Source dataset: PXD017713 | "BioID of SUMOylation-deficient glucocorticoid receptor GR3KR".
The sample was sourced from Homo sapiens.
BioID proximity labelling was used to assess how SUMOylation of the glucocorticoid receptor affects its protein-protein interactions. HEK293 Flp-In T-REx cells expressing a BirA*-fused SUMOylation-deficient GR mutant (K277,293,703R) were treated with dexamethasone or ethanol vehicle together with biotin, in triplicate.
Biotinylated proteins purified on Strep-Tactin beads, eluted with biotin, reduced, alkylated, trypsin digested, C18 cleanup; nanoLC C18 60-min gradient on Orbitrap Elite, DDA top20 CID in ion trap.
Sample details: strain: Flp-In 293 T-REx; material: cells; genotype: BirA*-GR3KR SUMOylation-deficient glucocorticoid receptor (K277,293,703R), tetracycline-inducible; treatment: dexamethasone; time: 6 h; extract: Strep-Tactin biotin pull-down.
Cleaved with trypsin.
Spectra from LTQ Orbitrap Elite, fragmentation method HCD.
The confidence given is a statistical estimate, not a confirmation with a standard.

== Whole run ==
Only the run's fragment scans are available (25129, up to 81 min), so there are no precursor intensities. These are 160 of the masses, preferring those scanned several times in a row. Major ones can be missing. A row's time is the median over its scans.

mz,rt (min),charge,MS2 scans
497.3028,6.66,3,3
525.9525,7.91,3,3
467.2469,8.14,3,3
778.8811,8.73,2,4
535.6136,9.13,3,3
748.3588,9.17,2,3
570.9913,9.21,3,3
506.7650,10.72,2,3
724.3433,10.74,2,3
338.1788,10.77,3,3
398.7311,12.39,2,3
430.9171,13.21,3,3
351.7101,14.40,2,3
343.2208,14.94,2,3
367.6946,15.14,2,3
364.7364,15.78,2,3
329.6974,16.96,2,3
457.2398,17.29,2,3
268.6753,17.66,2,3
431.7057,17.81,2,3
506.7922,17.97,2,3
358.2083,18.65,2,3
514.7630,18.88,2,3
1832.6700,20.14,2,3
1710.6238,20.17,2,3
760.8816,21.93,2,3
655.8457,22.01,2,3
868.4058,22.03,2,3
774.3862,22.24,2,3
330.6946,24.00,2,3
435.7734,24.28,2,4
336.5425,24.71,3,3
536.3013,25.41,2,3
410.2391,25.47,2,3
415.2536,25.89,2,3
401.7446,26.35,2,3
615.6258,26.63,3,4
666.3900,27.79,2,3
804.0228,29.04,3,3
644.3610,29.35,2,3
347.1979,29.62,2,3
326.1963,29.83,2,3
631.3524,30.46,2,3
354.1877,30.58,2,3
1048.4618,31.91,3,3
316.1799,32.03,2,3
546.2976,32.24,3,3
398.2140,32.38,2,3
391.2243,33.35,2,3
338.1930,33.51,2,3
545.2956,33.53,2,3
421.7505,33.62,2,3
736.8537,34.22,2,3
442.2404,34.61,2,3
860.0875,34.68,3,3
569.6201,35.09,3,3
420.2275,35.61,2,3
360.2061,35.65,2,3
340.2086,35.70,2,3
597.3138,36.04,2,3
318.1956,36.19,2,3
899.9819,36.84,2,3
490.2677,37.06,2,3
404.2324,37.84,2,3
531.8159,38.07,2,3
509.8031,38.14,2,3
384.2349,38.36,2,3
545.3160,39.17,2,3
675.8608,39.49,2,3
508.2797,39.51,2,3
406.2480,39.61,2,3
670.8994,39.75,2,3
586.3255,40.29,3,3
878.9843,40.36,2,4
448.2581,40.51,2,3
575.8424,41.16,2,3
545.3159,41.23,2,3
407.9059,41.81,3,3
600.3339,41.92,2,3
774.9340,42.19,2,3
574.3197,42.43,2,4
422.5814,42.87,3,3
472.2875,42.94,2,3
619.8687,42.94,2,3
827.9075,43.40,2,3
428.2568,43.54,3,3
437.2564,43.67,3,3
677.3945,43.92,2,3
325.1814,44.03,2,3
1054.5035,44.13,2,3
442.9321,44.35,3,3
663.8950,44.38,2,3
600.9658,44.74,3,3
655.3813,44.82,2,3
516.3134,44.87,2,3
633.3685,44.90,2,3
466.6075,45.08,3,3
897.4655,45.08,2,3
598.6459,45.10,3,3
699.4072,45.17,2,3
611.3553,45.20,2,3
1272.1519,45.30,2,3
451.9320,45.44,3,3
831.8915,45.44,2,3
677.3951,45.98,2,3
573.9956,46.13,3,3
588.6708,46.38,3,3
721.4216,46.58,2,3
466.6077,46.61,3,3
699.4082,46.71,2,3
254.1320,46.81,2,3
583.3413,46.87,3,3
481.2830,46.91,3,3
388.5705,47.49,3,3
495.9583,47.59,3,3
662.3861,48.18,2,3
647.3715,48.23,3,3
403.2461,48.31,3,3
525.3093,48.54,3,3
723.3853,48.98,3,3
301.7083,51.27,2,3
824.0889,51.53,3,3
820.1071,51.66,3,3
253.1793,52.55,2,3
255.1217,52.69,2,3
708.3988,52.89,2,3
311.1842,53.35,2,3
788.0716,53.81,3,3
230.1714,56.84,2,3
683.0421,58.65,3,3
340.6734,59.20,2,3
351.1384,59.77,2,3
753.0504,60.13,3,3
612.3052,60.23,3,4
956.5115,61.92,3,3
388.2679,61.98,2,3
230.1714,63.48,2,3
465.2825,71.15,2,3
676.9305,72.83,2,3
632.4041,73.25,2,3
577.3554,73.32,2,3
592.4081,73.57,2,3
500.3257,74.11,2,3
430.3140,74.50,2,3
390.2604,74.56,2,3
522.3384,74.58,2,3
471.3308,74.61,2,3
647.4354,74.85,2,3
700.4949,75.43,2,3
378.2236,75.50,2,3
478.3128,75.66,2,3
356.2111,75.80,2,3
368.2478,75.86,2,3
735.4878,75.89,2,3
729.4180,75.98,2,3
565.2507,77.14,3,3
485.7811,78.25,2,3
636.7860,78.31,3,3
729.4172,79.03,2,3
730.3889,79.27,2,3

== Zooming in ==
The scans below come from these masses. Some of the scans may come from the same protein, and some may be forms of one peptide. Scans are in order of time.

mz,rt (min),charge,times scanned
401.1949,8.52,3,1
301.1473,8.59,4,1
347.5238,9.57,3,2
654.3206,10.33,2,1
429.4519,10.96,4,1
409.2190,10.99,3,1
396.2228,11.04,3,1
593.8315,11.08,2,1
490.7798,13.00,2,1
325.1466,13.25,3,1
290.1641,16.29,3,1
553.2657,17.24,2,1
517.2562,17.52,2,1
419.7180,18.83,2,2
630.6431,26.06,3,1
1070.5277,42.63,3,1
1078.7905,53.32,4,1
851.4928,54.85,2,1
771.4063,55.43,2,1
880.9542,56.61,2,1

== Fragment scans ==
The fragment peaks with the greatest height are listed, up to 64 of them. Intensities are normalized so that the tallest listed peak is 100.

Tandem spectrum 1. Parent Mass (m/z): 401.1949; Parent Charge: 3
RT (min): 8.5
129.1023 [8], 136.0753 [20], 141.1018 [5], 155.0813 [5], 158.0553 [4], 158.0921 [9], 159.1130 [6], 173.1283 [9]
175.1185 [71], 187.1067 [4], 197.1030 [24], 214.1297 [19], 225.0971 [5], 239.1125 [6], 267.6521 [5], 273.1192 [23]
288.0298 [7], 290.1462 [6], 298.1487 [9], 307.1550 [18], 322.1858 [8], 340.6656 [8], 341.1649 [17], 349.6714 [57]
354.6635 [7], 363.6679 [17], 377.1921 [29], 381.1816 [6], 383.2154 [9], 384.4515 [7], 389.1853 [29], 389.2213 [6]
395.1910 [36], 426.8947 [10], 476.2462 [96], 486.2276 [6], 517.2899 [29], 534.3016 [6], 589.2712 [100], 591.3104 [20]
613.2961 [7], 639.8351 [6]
Best match: GRYPDHSVDR, 99%
Protein: Scaffold attachment factor B1 (SAFB, Q15424)
Assignments:
b5 589.2712
y4 476.2462
y1 175.1185
prec-H2O+++ 395.1910
b3 377.1921
b2-NH3 197.1030
y2-NH3 273.1192
Imm-Y 136.0753
b2 214.1297
y5++ 307.1550
b6++ 363.6679
y5-H2O++ 298.1487
y1-NH3 158.0921
y5 613.2961
b6-H2O++ 354.6635
internal SV-CO 159.1130
y2 290.1462
internal HS 225.0971
internal SV 187.1067

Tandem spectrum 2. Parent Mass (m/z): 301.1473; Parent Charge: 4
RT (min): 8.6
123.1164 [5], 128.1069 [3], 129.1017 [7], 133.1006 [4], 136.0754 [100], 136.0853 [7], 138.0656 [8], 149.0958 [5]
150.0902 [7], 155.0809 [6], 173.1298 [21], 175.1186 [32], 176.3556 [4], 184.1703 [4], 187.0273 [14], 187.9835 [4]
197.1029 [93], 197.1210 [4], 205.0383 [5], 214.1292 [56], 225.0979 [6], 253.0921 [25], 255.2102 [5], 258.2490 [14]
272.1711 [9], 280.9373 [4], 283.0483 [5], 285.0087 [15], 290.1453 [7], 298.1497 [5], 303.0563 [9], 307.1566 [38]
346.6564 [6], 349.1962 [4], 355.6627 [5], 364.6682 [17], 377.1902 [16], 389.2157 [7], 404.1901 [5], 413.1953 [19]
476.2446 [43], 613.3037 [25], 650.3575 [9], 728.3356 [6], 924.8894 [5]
The same neutral mass as scan 1, in a different charge state and at about the same time. The peaks in common include that scan's b2, b3, y1, y2, y4, y5 and y5++.
Best match: GRYPDHSVDR, 99%
Protein: Scaffold attachment factor B1 (SAFB, Q15424)
Assignments:
Imm-Y 136.0754
b2-NH3 197.1029
b2 214.1292
y4 476.2446
y5++ 307.1566
y1 175.1186
internal DH 253.0921
y5 613.3037
y7++ 413.1953
y6++ 364.6682
b3 377.1902
y2 290.1453
y3 389.2157
y6 728.3356
internal HS 225.0979
y7-H2O++ 404.1901
y6-H2O++ 355.6627
y5-H2O++ 298.1497
a3 349.1962

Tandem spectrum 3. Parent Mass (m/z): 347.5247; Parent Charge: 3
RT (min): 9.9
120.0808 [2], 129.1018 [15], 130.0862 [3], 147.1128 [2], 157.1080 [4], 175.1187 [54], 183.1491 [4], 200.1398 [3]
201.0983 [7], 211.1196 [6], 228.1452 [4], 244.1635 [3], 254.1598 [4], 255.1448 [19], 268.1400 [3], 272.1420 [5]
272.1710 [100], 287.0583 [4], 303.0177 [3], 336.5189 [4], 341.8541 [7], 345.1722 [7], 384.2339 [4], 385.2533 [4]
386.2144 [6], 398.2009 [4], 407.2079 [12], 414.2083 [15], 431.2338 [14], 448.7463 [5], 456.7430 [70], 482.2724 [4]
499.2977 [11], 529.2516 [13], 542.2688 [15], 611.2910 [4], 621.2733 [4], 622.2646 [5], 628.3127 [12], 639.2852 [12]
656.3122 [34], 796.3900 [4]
Best match: ARGEQNIPR, 99%
Protein: Chromodomain-helicase-DNA-binding protein 8 (CHD8, Q9HCK8)
Assignments:
y2 272.1710
y1 175.1187
b6 656.3122
y2-NH3 255.1448
b5 542.2688
b4 414.2083
a6 628.3127
b6-NH3 639.2852
y4 499.2977
a4 386.2144
b2-NH3 211.1196
y3 385.2533
y7-NH3 796.3900
y1-H2O 157.1080
b2 228.1452
y4-NH3 482.2724
y2-H2O 254.1598
b3-NH3 268.1400

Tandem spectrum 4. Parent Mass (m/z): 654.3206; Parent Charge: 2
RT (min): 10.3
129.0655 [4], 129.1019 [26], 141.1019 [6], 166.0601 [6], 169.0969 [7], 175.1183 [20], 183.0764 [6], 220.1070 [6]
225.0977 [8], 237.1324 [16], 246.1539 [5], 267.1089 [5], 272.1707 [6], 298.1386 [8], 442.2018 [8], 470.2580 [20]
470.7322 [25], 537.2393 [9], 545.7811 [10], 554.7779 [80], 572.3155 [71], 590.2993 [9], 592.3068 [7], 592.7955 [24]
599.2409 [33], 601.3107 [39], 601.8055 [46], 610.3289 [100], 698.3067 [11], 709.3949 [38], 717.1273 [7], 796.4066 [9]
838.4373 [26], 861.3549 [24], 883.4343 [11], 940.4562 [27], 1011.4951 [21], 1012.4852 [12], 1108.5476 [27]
Best match: SASSHEVPPGSPR, 90%
Protein: Anaphase-promoting complex subunit 1 (ANAPC1, Q9H1A4)
Assignments:
y6 610.3289
y7 709.3949
b6 599.2409
y8 838.4373
y1 175.1183
b7 698.3067
y2 272.1707

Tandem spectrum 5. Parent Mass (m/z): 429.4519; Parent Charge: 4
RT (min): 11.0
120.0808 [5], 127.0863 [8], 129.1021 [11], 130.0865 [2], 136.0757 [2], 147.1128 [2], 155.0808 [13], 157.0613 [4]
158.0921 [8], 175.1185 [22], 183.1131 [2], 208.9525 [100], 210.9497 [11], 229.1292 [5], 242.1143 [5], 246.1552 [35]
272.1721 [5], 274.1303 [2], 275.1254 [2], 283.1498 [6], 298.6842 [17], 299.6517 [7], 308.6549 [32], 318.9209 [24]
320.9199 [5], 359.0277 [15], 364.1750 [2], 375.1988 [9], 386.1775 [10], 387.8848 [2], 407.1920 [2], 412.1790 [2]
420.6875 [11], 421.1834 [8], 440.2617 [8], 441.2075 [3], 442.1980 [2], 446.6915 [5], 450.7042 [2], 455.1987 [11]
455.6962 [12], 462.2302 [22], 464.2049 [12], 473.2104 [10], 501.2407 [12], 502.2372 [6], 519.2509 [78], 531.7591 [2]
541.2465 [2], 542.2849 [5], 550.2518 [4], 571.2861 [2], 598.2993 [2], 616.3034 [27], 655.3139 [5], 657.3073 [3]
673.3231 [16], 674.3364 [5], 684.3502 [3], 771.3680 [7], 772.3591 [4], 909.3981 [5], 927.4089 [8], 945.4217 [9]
Best match: GPHHLDNSSPGPGSEAR, 99%
Protein: Ataxin-2-like protein (ATXN2L, Q8WWM7)
Assignments:
y5 519.2509
y2 246.1552
y6++ 308.6549
y6 616.3034
y1 175.1185
y4 462.2302
y7 673.3231
b2 155.0808
b9-H2O++ 464.2049
y5-H2O 501.2407
b8-H2O++ 420.6875
b7++ 386.1775
b9++ 473.2104
b9 945.4217
y3 375.1988
b8-NH3++ 421.1834
a2 127.0863
y1-NH3 158.0921
b9-H2O 927.4089
y6-H2O++ 299.6517
internal SPG 242.1143
y2-NH3 229.1292
b5 542.2849
y7-H2O 655.3139
b11++ 550.2518
b6 657.3073
y6-H2O 598.2993
b11-H2O++ 541.2465
internal HH 275.1254
b3-H2O 274.1303

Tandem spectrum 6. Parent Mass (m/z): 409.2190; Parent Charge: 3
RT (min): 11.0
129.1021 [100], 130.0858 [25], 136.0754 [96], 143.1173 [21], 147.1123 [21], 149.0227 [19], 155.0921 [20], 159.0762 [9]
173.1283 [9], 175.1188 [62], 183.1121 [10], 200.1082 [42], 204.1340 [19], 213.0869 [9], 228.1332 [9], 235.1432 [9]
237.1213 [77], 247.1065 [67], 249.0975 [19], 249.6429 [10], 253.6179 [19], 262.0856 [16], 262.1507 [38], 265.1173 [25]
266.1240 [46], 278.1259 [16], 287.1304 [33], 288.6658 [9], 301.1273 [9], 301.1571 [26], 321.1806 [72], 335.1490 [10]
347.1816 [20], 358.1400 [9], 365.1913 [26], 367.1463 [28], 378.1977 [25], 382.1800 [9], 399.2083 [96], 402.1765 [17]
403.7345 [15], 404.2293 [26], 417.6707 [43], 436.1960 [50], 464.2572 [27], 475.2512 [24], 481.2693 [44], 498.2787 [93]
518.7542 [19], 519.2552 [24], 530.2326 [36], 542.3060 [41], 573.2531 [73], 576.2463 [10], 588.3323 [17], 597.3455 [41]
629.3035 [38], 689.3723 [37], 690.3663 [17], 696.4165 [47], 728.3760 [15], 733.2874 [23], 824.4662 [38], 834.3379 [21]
Best match: TYHQVVVHSR, 99%
Protein: Zinc finger protein 536 (ZNF536, O15090)
Assignments:
Imm-Y 136.0754
y3 399.2083
y4 498.2787
a2 237.1213
y8+++ 321.1806
b2-H2O 247.1065
y1 175.1188
y6 696.4165
internal HQ 266.1240
y8++ 481.2693
y3++ 200.1082
y5 597.3455
y7 824.4662
b5 629.3035
y2 262.1507
b4 530.2326
internal HQVV 464.2572
y7-NH3++ 404.2293
internal HQV 365.1913
b2 265.1173
b3 402.1765
b6 728.3760
y7-H2O++ 403.7345
y4++ 249.6429
y3-NH3 382.1800
internal YH 301.1273
internal QV 228.1332
Looks chimeric with: EYVTC[Carbamidomethyl]HTC[Carbamidomethyl]R, charge 3, m/z 409.17; its peaks: y2 335.1490, y3 436.1960, y4 573.2531, y5 733.2874, y6 834.3379

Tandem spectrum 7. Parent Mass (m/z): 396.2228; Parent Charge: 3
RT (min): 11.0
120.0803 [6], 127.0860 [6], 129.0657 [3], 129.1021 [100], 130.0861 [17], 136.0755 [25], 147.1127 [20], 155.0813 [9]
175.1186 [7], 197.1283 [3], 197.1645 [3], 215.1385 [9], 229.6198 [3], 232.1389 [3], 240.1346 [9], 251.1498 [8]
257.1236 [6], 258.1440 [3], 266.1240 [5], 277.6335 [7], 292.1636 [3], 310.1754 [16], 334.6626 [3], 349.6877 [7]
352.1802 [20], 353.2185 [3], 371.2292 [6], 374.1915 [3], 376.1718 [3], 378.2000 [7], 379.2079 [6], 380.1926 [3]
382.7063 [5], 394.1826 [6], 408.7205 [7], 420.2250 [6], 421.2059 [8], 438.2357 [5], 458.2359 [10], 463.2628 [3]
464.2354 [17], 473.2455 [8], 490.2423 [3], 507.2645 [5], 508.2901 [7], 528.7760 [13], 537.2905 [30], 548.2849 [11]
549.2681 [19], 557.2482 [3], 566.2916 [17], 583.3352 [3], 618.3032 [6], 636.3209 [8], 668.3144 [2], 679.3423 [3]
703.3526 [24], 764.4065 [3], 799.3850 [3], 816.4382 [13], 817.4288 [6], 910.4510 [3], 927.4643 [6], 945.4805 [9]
Best match: IKELHQQYK, 99%
Protein: Lysine-specific histone demethylase 1A (KDM1A, O60341)
Assignments:
y1-H2O 129.1021
y8++ 537.2905
Imm-Y 136.0755
y5 703.3526
y1 147.1127
y5++ 352.1802
y4-NH3 549.2681
y1-NH3 130.0861
y7-H2O++ 464.2354
y4 566.2916
y2 310.1754
y8-NH3++ 528.7760
y6 816.4382
y4-H2O 548.2849
internal KE-H2O 240.1346
y7 945.4805
y7++ 473.2455
internal LH 251.1498
y3-NH3 421.2059
y6++ 408.7205
internal KELH 508.2901
b3 371.2292
internal HQQ 394.1826
y3-H2O 420.2250
y7-H2O 927.4643
internal LHQ 379.2079
internal QQ 257.1236
internal HQ 266.1240
internal LHQQ 507.2645
y3 438.2357
b3-H2O 353.2185
y2-H2O 292.1636
internal ELH 380.1926
internal HQQY 557.2482
internal KE 258.1440

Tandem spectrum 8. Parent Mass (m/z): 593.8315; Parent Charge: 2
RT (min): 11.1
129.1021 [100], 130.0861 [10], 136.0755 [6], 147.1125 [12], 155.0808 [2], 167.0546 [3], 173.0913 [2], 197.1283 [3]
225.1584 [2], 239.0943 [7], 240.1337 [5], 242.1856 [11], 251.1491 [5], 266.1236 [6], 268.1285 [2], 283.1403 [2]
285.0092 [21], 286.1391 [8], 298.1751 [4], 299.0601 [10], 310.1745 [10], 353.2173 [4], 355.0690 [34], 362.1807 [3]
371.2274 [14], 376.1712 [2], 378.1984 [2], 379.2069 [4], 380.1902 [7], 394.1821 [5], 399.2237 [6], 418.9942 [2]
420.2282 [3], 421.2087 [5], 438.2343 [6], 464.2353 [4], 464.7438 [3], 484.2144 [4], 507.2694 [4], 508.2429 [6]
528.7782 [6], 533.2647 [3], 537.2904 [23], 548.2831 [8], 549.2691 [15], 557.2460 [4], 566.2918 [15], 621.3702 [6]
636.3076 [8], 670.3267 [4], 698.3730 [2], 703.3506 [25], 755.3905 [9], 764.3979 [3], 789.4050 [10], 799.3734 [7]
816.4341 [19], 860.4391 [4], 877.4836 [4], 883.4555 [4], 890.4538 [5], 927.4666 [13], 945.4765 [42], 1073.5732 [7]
Same neutral mass as scan 7, at another charge and at about the same time. Shared peaks include scan 7's y1, y2, y3, y4, y5, y6, y7 and y8++.
Best match: IKELHQQYK, 99%
Protein: Lysine-specific histone demethylase 1A (KDM1A, O60341)
Assignments:
y1-H2O 129.1021
y7 945.4765
y5 703.3506
y8++ 537.2904
y6 816.4341
y4 566.2918
y4-NH3 549.2691
b3 371.2274
y7-H2O 927.4666
y1 147.1125
b2 242.1856
y2 310.1745
y1-NH3 130.0861
y4-H2O 548.2831
y8 1073.5732
internal ELH 380.1902
y3 438.2343
Imm-Y 136.0755
y8-NH3++ 528.7782
internal HQ 266.1236
b5 621.3702
y3-NH3 421.2087
internal HQQ 394.1821
internal LH 251.1491
y7-H2O++ 464.2353
b7 877.4836
internal HQQY 557.2460
internal LHQQ 507.2694
internal LHQ 379.2069
b3-H2O 353.2173
internal ELH-H2O 362.1807
b2-NH3 225.1584

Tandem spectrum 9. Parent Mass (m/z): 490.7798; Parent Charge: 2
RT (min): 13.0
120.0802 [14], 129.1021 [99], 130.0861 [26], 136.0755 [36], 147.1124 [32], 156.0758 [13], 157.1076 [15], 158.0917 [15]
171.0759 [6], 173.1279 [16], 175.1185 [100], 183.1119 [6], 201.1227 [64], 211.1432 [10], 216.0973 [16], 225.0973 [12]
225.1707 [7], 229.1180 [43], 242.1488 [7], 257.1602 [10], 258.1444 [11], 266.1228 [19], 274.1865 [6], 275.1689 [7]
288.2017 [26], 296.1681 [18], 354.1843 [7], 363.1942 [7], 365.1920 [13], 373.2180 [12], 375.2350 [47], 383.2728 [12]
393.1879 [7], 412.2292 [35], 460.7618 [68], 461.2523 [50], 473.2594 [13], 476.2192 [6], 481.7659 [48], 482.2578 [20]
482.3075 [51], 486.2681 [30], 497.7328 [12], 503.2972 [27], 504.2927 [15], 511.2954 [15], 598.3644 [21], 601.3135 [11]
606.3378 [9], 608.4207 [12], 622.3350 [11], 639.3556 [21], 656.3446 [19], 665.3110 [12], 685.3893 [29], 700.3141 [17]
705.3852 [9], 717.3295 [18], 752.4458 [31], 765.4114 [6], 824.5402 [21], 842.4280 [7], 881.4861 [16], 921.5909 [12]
Best match: VEIQVHQK, 99%
Protein: PHD finger protein 21A (PHF21A, Q96BD5)
Assignments:
y1-H2O 129.1021
a2 201.1227
prec-H2O++ 481.7659
b2 229.1180
y3 412.2292
y1 147.1124
y6 752.4458
y1-NH3 130.0861
y5 639.3556
prec-NH3++ 482.2578
y7 881.4861
y4 511.2954
internal QVH 365.1920
y5-NH3 622.3350
y2-NH3 258.1444
y2-H2O 257.1602
y2 275.1689
Looks chimeric with: RILPKPTR, charge 2, m/z 490.82; its peaks: y1 175.1185, y3 373.2180, b3 383.2728, y5 598.3644, b5 608.4207

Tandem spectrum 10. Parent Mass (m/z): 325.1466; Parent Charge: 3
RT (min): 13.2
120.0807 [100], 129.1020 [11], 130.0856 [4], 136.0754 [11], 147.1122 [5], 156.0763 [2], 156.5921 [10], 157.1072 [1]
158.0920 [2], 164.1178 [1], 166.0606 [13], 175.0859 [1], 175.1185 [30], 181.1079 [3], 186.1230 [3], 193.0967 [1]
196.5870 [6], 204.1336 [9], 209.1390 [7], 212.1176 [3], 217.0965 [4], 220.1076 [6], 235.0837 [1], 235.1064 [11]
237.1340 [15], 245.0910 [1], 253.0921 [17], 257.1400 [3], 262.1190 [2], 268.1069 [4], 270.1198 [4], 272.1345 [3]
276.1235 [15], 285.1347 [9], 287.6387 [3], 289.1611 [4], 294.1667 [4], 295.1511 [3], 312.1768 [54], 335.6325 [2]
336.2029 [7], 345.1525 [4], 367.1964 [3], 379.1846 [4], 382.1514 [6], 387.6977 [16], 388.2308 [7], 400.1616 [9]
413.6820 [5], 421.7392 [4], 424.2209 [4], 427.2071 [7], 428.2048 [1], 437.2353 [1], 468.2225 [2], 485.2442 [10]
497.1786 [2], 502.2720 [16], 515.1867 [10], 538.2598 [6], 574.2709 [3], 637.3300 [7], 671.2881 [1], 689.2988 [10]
Best match: FHDFDHR, 99%
Protein: Scaffold attachment factor B1 (SAFB, Q15424) (or a close relative)
Assignments:
Imm-F 120.0807
y2 312.1768
y1 175.1185
internal HD 253.0921
y6+++ 276.1235
y2++ 156.5921
internal HDFD 515.1867
y5 689.2988
b3 400.1616
b2 285.1347
y3 427.2071
b3-H2O 382.1514
y6++ 413.6820
y2-H2O 294.1667
y5++ 345.1525
y2-NH3 295.1511
y4 574.2709
y4++ 287.6387
a2 257.1400
y1-NH3 158.0920
y5-H2O 671.2881
y1-H2O 157.1072
Looks chimeric with: VVHVNGYGK, charge 3, m/z 324.85; its peaks: y1 147.1122, y2 204.1336, b3 336.2029, y3 367.1964, y4 424.2209, y5 538.2598, y6 637.3300

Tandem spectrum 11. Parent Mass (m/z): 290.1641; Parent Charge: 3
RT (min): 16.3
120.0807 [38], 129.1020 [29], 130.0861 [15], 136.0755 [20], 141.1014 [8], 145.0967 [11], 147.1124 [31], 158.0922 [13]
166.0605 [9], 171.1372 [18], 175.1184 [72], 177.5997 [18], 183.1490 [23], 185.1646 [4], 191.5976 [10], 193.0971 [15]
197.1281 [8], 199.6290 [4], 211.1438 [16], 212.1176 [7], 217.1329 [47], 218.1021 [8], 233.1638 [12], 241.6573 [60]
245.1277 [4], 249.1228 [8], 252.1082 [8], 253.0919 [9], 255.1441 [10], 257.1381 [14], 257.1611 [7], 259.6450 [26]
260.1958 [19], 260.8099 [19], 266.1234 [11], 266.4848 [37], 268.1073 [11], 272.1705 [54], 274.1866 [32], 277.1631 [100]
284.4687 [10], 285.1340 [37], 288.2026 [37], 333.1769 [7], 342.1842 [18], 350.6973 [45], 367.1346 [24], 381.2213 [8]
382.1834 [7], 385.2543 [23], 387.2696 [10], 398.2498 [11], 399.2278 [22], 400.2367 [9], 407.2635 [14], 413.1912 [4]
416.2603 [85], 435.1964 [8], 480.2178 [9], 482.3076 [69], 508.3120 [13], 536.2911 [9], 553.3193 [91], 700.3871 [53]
Best match: APFHQLR, 99%
Protein: SWI/SNF-related matrix-associated actin-dependent regulator of chromatin subfamily A member 5 (SMARCA5, O60264) (or a close relative)
Assignments:
y4++ 277.1631
y4 553.3193
y3 416.2603
y1 175.1184
y5 700.3871
y5++ 350.6973
Imm-F 120.0807
y6+++ 266.4848
y2 288.2026
y6++ 399.2278
y5-NH3++ 342.1842
y1-NH3 158.0922
y3-H2O 398.2498
y4-NH3 536.2911
a2 141.1014
internal PFH 382.1834
internal FHQ 413.1912

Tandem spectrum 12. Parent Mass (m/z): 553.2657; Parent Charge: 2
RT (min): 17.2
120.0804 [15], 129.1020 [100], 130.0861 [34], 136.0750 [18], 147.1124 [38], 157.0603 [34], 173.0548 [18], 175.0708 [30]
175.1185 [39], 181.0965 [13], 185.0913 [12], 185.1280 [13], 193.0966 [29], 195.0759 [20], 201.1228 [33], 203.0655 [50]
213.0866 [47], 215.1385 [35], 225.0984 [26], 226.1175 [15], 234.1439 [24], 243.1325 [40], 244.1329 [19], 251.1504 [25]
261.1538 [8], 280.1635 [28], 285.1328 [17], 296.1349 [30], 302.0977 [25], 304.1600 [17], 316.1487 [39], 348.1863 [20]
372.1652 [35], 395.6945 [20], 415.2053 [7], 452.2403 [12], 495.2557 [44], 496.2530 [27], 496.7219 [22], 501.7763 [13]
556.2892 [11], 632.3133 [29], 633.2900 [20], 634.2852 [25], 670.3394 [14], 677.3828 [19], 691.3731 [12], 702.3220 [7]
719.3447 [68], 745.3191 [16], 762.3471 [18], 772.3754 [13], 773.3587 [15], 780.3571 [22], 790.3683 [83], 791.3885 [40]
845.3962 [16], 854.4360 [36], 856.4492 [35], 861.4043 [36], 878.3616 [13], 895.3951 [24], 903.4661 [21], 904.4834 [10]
Best match: SDIASHFSNK, 99%
Protein: Activity-dependent neuroprotector homeobox protein (ADNP, Q9H2P0)
Assignments:
y1-H2O 129.1020
y6 719.3447
b2 203.0655
y4 495.2557
b3 316.1487
y1 147.1124
internal SHF 372.1652
y1-NH3 130.0861
a2 175.0708
internal ASH 296.1349
y5 632.3133
y8 903.4661
y3 348.1863
y7++ 395.6945
y7-NH3 773.3587
Imm-F 120.0804
y7-H2O 772.3754
y8++ 452.2403
y2 261.1538
y6-NH3 702.3220

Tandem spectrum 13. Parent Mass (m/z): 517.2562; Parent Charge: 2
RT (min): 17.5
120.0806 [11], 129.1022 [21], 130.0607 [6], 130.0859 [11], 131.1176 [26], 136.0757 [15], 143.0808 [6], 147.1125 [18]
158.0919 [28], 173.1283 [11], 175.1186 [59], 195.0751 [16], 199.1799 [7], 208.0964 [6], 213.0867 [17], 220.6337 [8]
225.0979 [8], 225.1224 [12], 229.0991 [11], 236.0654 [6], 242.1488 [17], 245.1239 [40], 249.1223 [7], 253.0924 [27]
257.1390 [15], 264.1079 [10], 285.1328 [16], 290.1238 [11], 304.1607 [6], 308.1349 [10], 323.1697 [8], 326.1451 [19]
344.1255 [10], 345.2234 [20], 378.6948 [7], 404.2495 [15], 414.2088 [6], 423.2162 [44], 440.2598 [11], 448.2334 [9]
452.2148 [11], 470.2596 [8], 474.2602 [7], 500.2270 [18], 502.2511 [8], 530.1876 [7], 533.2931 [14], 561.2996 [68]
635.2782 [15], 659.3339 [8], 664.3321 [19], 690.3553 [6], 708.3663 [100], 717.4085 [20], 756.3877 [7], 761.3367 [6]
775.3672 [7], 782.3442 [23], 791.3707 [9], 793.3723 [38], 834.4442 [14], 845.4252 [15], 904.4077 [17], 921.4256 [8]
Best match: STHFSEIGR, 99%
Protein: Zinc finger protein 536 (ZNF536, O15090)
Assignments:
y6 708.3663
y5 561.2996
y1 175.1186
y7++ 423.2162
y1-NH3 158.0919
y3 345.2234
b3 326.1451
y7 845.4252
Imm-F 120.0806
b3-H2O 308.1349
y6-H2O 690.3553
y7-H2O++ 414.2088

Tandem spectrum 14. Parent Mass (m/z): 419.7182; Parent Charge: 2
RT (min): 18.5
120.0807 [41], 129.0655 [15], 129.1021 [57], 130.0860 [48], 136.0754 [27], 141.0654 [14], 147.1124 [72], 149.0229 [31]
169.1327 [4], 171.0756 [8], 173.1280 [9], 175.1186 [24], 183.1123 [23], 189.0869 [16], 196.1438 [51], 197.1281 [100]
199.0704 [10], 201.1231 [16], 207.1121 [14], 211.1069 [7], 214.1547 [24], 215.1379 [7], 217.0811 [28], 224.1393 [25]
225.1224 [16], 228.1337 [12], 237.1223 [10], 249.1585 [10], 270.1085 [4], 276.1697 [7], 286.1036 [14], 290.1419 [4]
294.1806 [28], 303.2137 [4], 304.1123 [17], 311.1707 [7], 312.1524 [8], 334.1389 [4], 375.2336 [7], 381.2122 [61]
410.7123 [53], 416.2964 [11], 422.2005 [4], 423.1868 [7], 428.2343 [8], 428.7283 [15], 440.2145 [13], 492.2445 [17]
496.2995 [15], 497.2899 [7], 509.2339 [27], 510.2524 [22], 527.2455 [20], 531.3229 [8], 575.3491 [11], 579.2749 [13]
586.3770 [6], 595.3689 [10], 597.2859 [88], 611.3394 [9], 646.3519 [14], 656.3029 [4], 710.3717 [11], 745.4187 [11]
Best match: QLSESFK, 99%
Protein: FACT complex subunit SSRP1 (SSRP1, Q08945)
Assignments:
y5 597.2859
y1 147.1124
y3 381.2122
y1-H2O 129.1021
prec-H2O++ 410.7123
y1-NH3 130.0860
Imm-F 120.0807
y2 294.1806
internal SE 217.0811
b2-H2O 224.1393
a2 214.1547
internal LS-H2O 183.1123
y4 510.2524
b5-H2O 527.2455
y4-H2O 492.2445
internal SES 304.1123
internal SE-CO 189.0869
b2-NH3 225.1224
internal LS 201.1231
internal SES-H2O 286.1036
y5-H2O 579.2749
b4-H2O 440.2145
y6 710.3717
internal SE-H2O 199.0704
internal LS-CO 173.1280
b3-NH3 312.1524
b3-H2O 311.1707
y2-H2O 276.1697
y5-H2O++ 290.1419

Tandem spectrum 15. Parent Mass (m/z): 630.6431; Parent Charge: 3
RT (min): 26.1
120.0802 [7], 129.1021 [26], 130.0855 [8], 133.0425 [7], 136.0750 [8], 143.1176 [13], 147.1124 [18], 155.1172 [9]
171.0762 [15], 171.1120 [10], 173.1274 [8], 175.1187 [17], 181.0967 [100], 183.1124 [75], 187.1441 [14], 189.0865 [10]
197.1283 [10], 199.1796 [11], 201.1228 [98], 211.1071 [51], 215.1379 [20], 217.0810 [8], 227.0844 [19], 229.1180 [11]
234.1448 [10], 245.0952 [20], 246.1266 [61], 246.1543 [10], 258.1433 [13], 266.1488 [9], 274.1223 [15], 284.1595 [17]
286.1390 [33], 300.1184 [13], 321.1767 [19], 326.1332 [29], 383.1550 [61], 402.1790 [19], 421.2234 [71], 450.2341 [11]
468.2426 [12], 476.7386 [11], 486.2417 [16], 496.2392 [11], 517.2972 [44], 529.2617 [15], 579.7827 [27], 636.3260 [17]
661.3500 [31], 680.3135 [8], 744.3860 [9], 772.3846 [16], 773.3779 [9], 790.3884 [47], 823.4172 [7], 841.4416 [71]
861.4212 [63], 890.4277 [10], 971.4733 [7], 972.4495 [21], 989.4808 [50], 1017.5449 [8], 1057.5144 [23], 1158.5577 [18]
Best match: EVDGLLTSEPM[Carbamidomethyl]GSPVSSK, 20%; or EVDGLLTSE[Carbamidomethyl]PMGSPVSSK, 5%
Same sequence; the site is what is uncertain.
Protein: Ataxin-2-like protein (ATXN2L, Q8WWM7), if the peptide is right
Assignments for the first candidate:
a2 201.1228
b4-H2O 383.1550
b2-H2O 211.1071
y5 517.2972
internal DGL 286.1390
y7 661.3500
b3-H2O 326.1332
y1-H2O 129.1021
y3 321.1767
y1 147.1124
internal SPV 284.1595
b2 229.1180
b5-H2O 496.2392
y2 234.1448
internal SPV-H2O 266.1488
y1-NH3 130.0855

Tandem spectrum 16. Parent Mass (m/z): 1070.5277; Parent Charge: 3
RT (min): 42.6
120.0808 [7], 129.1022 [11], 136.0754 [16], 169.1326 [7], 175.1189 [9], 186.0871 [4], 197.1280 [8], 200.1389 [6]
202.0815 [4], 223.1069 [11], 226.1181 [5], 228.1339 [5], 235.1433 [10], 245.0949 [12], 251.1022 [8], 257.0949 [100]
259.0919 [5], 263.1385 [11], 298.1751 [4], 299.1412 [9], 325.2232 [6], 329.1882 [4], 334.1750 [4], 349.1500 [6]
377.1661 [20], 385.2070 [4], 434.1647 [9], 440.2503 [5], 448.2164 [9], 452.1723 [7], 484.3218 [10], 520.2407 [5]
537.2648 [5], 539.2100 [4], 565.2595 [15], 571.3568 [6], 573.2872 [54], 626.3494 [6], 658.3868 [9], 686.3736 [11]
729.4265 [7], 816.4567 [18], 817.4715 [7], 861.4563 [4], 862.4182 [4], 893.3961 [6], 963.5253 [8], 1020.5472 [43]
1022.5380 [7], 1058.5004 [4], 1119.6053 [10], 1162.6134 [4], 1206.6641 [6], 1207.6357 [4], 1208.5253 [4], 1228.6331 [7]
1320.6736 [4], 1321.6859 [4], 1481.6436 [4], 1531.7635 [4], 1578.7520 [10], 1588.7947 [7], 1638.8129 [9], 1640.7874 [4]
Best match: SYSNIPVTSLQGMNEGPNNSVGFSASSPVLR, 90%
Protein: Nuclear receptor coactivator 1 (NCOA1, Q15788)
Assignments:
y10 1020.5472
y8 816.4567
Imm-Y 136.0754
b5 565.2595
a2 223.1069
y11 1119.6053
y4 484.3218
y6 658.3868
b4-H2O 434.1647
y1 175.1189
b2 251.1022
y9 963.5253
y7 729.4265
b4 452.1723
y16 1588.7947
Imm-F 120.0808
y12 1206.6641
y5 571.3568
internal PVTSLQ 626.3494
a5 537.2648
internal PVT 298.1751
b8 862.4182
y15 1531.7635
y13 13C 1321.6859
y13 1320.6736
internal PVTS 385.2070

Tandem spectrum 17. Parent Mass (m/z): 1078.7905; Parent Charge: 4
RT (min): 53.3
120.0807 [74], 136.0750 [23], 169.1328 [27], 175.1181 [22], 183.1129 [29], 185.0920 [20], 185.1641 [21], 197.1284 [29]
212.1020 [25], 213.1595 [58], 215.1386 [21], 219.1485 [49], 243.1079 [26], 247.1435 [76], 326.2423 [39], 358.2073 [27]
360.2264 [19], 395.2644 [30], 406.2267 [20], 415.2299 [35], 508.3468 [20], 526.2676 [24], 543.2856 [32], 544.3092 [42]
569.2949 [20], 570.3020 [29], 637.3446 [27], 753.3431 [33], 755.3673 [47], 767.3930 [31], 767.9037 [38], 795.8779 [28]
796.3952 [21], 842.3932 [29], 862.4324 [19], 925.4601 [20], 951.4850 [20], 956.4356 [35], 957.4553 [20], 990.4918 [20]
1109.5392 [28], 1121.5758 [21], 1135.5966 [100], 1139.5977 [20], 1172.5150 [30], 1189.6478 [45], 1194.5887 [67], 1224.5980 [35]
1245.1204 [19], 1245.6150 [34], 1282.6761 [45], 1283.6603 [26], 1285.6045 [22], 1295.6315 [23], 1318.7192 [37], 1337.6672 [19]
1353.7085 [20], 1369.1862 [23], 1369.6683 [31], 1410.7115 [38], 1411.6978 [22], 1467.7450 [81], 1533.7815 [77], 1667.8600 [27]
Best match: VFLTTPDAAGVN[Deamidated]QLFFTTPDLSAQHLQLLTDNSPDQGPNK, 50%; or VFLTTPDAAGVNQLFFTTPDLSAQHLQLLTDNSPDQGPNK with an M+1 precursor, 25%; or VFLTTPDAAGVNQ[Deamidated]LFFTTPDLSAQHLQLLTDNSPDQGPNK, 10%
Deamidation and a 13C precursor both add about 1 Da.
Protein: Nuclear receptor subfamily 2 group C member 1 (NR2C1, P13056)
Assignments for the first candidate:
b2 247.1435
Imm-F 120.0807
y22++ 1194.5887
a2 219.1485
y7 755.3673
b5-H2O 544.3092
b14-H2O 1410.7115
y9 956.4356
y4 415.2299
y23++ 13C 1245.6150
y5 543.2856
y11 1172.5150
y8 842.3932
y3 358.2073
y5-NH3 526.2676
y24++ 1295.6315
y25++ 1369.1862
y12 1285.6045
b14-NH3 1411.6978
b3 360.2264
y23++ 1245.1204

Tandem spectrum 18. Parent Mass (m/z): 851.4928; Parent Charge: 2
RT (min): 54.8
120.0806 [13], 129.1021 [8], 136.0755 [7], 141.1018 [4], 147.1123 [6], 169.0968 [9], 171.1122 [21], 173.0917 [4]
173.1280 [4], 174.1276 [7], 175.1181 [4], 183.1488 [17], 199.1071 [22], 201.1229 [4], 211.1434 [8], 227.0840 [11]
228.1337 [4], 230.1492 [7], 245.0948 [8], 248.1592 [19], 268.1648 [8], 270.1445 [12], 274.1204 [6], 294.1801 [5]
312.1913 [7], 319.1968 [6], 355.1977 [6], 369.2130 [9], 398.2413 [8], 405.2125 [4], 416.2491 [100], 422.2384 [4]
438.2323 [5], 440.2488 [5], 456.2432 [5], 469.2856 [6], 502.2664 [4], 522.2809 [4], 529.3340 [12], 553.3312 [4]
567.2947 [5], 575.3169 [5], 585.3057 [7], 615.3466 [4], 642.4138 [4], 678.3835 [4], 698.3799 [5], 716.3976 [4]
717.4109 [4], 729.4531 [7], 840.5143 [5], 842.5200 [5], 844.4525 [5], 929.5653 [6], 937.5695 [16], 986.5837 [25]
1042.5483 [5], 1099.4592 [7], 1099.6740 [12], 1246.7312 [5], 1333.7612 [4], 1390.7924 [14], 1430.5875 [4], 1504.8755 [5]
Best match: TPIGSFLGSLSLLPATK, 99%
Protein: Acetyl-CoA acetyltransferase, mitochondrial (ACAT1, P24752)
Assignments:
y4 416.2491
y10 986.5837
b2 199.1071
a2 171.1122
y2 248.1592
internal PI-CO 183.1488
y14 1390.7924
Imm-F 120.0806
y11 1099.6740
internal PAT 270.1445
y5 529.3340
internal PA 169.0968
b4 369.2130
internal PI 211.1434
internal PIG 268.1648
y1-H2O 129.1021
y4-H2O 398.2413
b6-H2O 585.3057
b3 312.1913
y7 729.4531
y2-H2O 230.1492
internal PIGS 355.1977
y3 319.1968
y1 147.1123
y9 929.5653
y12 1246.7312
b5 456.2432
b3-H2O 294.1801
b5-H2O 438.2323
b7-H2O 698.3799
b11-H2O 1042.5483
y8 842.5200
internal SL 201.1229
internal PA-CO 141.1018
y6 642.4138
b7 716.3976
y13 1333.7612
internal PIGSFL 615.3466
internal IGSF 405.2125
internal PIGSF 502.2664
internal SL-CO 173.1280
internal AT 173.0917

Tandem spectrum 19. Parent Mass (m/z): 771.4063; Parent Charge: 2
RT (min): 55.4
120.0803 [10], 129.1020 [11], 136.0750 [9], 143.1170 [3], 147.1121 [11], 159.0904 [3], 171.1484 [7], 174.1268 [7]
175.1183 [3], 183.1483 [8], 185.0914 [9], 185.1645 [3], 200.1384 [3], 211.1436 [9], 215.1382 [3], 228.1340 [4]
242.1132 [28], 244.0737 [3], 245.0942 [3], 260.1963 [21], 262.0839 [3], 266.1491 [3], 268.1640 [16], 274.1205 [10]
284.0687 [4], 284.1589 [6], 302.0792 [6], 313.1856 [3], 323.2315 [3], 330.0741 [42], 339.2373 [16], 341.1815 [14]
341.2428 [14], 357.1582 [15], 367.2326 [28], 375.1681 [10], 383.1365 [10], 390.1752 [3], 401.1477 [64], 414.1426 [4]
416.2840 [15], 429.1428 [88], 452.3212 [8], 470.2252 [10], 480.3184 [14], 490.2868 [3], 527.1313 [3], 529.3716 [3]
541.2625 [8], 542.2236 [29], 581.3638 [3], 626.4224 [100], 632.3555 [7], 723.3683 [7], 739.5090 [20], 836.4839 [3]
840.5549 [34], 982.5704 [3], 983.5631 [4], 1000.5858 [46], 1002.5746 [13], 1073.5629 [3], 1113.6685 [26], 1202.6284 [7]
Best match: C[Pyro-carbamidomethyl]DAVLC[Carbamidomethyl]TLPLGVLK, 70%
Protein: Lysine-specific histone demethylase 1A (KDM1A, O60341), if the peptide is right
Assignments:
y6 626.4224
b4 429.1428
a4 401.1477
y9 1000.5858
b3 330.0741
y8 840.5549
b5 542.2236
internal PLGV 367.2326
y10 1113.6685
y2 260.1963
y7 739.5090
internal PLG 268.1640
y4 416.2840
internal LC[Carbamidomethyl]T-H2O 357.1582
internal PLGVL 480.3184
y1-H2O 129.1020
y1 147.1121
internal LC[Carbamidomethyl] 274.1205
internal LC[Carbamidomethyl]T 375.1681
internal LP 211.1436
internal LP-CO 183.1483
a3 302.0792
y9-NH3 983.5631
internal TL 215.1382
y9-H2O 982.5704
y5 529.3716
internal C[Carbamidomethyl]T-H2O 244.0737
internal C[Carbamidomethyl]T 262.0839

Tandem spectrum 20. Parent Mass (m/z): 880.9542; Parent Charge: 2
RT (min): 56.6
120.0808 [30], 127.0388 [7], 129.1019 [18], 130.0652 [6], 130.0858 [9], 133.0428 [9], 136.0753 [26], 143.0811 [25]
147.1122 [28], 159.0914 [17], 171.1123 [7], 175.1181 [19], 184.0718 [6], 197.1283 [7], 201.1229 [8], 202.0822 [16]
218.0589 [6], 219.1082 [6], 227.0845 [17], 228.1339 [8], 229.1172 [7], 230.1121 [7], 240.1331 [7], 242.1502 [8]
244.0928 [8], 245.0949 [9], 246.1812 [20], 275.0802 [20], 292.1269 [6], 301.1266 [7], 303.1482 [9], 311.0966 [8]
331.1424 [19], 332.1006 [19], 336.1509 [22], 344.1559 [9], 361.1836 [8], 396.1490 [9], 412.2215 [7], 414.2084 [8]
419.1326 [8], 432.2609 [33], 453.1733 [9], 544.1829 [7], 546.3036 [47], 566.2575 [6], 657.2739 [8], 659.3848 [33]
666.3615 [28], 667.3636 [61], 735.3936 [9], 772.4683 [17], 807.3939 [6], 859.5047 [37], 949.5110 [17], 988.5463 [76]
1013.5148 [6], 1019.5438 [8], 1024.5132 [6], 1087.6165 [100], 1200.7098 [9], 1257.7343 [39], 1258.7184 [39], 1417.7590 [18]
Best match: AASNC[Carbamidomethyl]GIVESILNWVK, 99%
Protein: DNA topoisomerase 2-beta (TOP2B, Q02880)
Assignments:
y9 1087.6165
y8 988.5463
y4 546.3036
y11 1257.7343
y7 859.5047
y5 659.3848
y3 432.2609
y1 147.1122
b2 143.0811
y2 246.1812
internal NC[Carbamidomethyl] 275.0802
internal NC[Carbamidomethyl]G 332.1006
internal C[Carbamidomethyl]GI 331.1424
y1-H2O 129.1019
y12 1417.7590
Imm-W 159.0914
y6 772.4683
internal SN 202.0822
y10 1200.7098
Imm-C(cam) 133.0428
b4 344.1559
y1-NH3 130.0858
internal SNC[Carbamidomethyl]G 419.1326
internal LN 228.1339
b7-NH3 657.2739
internal SI 201.1229
b6-NH3 544.1829
internal GI 171.1123
b3 230.1121
internal VE 229.1172
internal SN-H2O 184.0718
internal C[Carbamidomethyl]G 218.0589

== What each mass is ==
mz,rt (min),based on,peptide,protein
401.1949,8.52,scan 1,GRYPDHSVDR,SAFB
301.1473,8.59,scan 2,GRYPDHSVDR,SAFB
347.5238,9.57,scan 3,ARGEQNIPR,CHD8
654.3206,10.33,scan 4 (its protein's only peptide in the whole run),SASSHEVPPGSPR,ANAPC1 (rests on one peptide)
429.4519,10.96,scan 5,GPHHLDNSSPGPGSEAR,ATXN2L
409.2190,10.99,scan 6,TYHQVVVHSR,ZNF536
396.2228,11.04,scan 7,IKELHQQYK,KDM1A
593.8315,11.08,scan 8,IKELHQQYK,KDM1A
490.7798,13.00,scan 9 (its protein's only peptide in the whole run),VEIQVHQK,PHF21A (rests on one peptide)
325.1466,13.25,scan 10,FHDFDHR,SAFB (or a close relative)
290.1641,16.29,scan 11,APFHQLR,SMARCA5 (or a close relative)
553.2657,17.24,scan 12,SDIASHFSNK,ADNP
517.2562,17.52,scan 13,STHFSEIGR,ZNF536
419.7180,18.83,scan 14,QLSESFK,SSRP1
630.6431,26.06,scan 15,EVDGLLTSEPM[Carbamidomethyl]GSPVSSK (only a guess),"ATXN2L, if the peptide is right"
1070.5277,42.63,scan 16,SYSNIPVTSLQGMNEGPNNSVGFSASSPVLR,NCOA1
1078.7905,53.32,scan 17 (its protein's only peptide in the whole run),VFLTTPDAAGVN[Deamidated]QLFFTTPDLSAQHLQLLTDNSPDQGPNK (uncertain),NR2C1 (rests on one peptide)
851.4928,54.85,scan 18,TPIGSFLGSLSLLPATK,ACAT1
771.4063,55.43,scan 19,C[Pyro-carbamidomethyl]DAVLC[Carbamidomethyl]TLPLGVLK (uncertain),"KDM1A, if the peptide is right"
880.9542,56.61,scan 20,AASNC[Carbamidomethyl]GIVESILNWVK,TOP2B

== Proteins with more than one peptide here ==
- Scans 1, 2 and 10: 2 peptides of Scaffold attachment factor B1 (SAFB, Q15424). These scans cover residues 746-752 and 755-764 of its 915 residues. 1 of the peptides could also come from a close relative.
- Scans 6 and 13: 2 peptides of Zinc finger protein 536 (ZNF536, O15090). These scans cover residues 642-651 and 894-902 of its 1300 residues.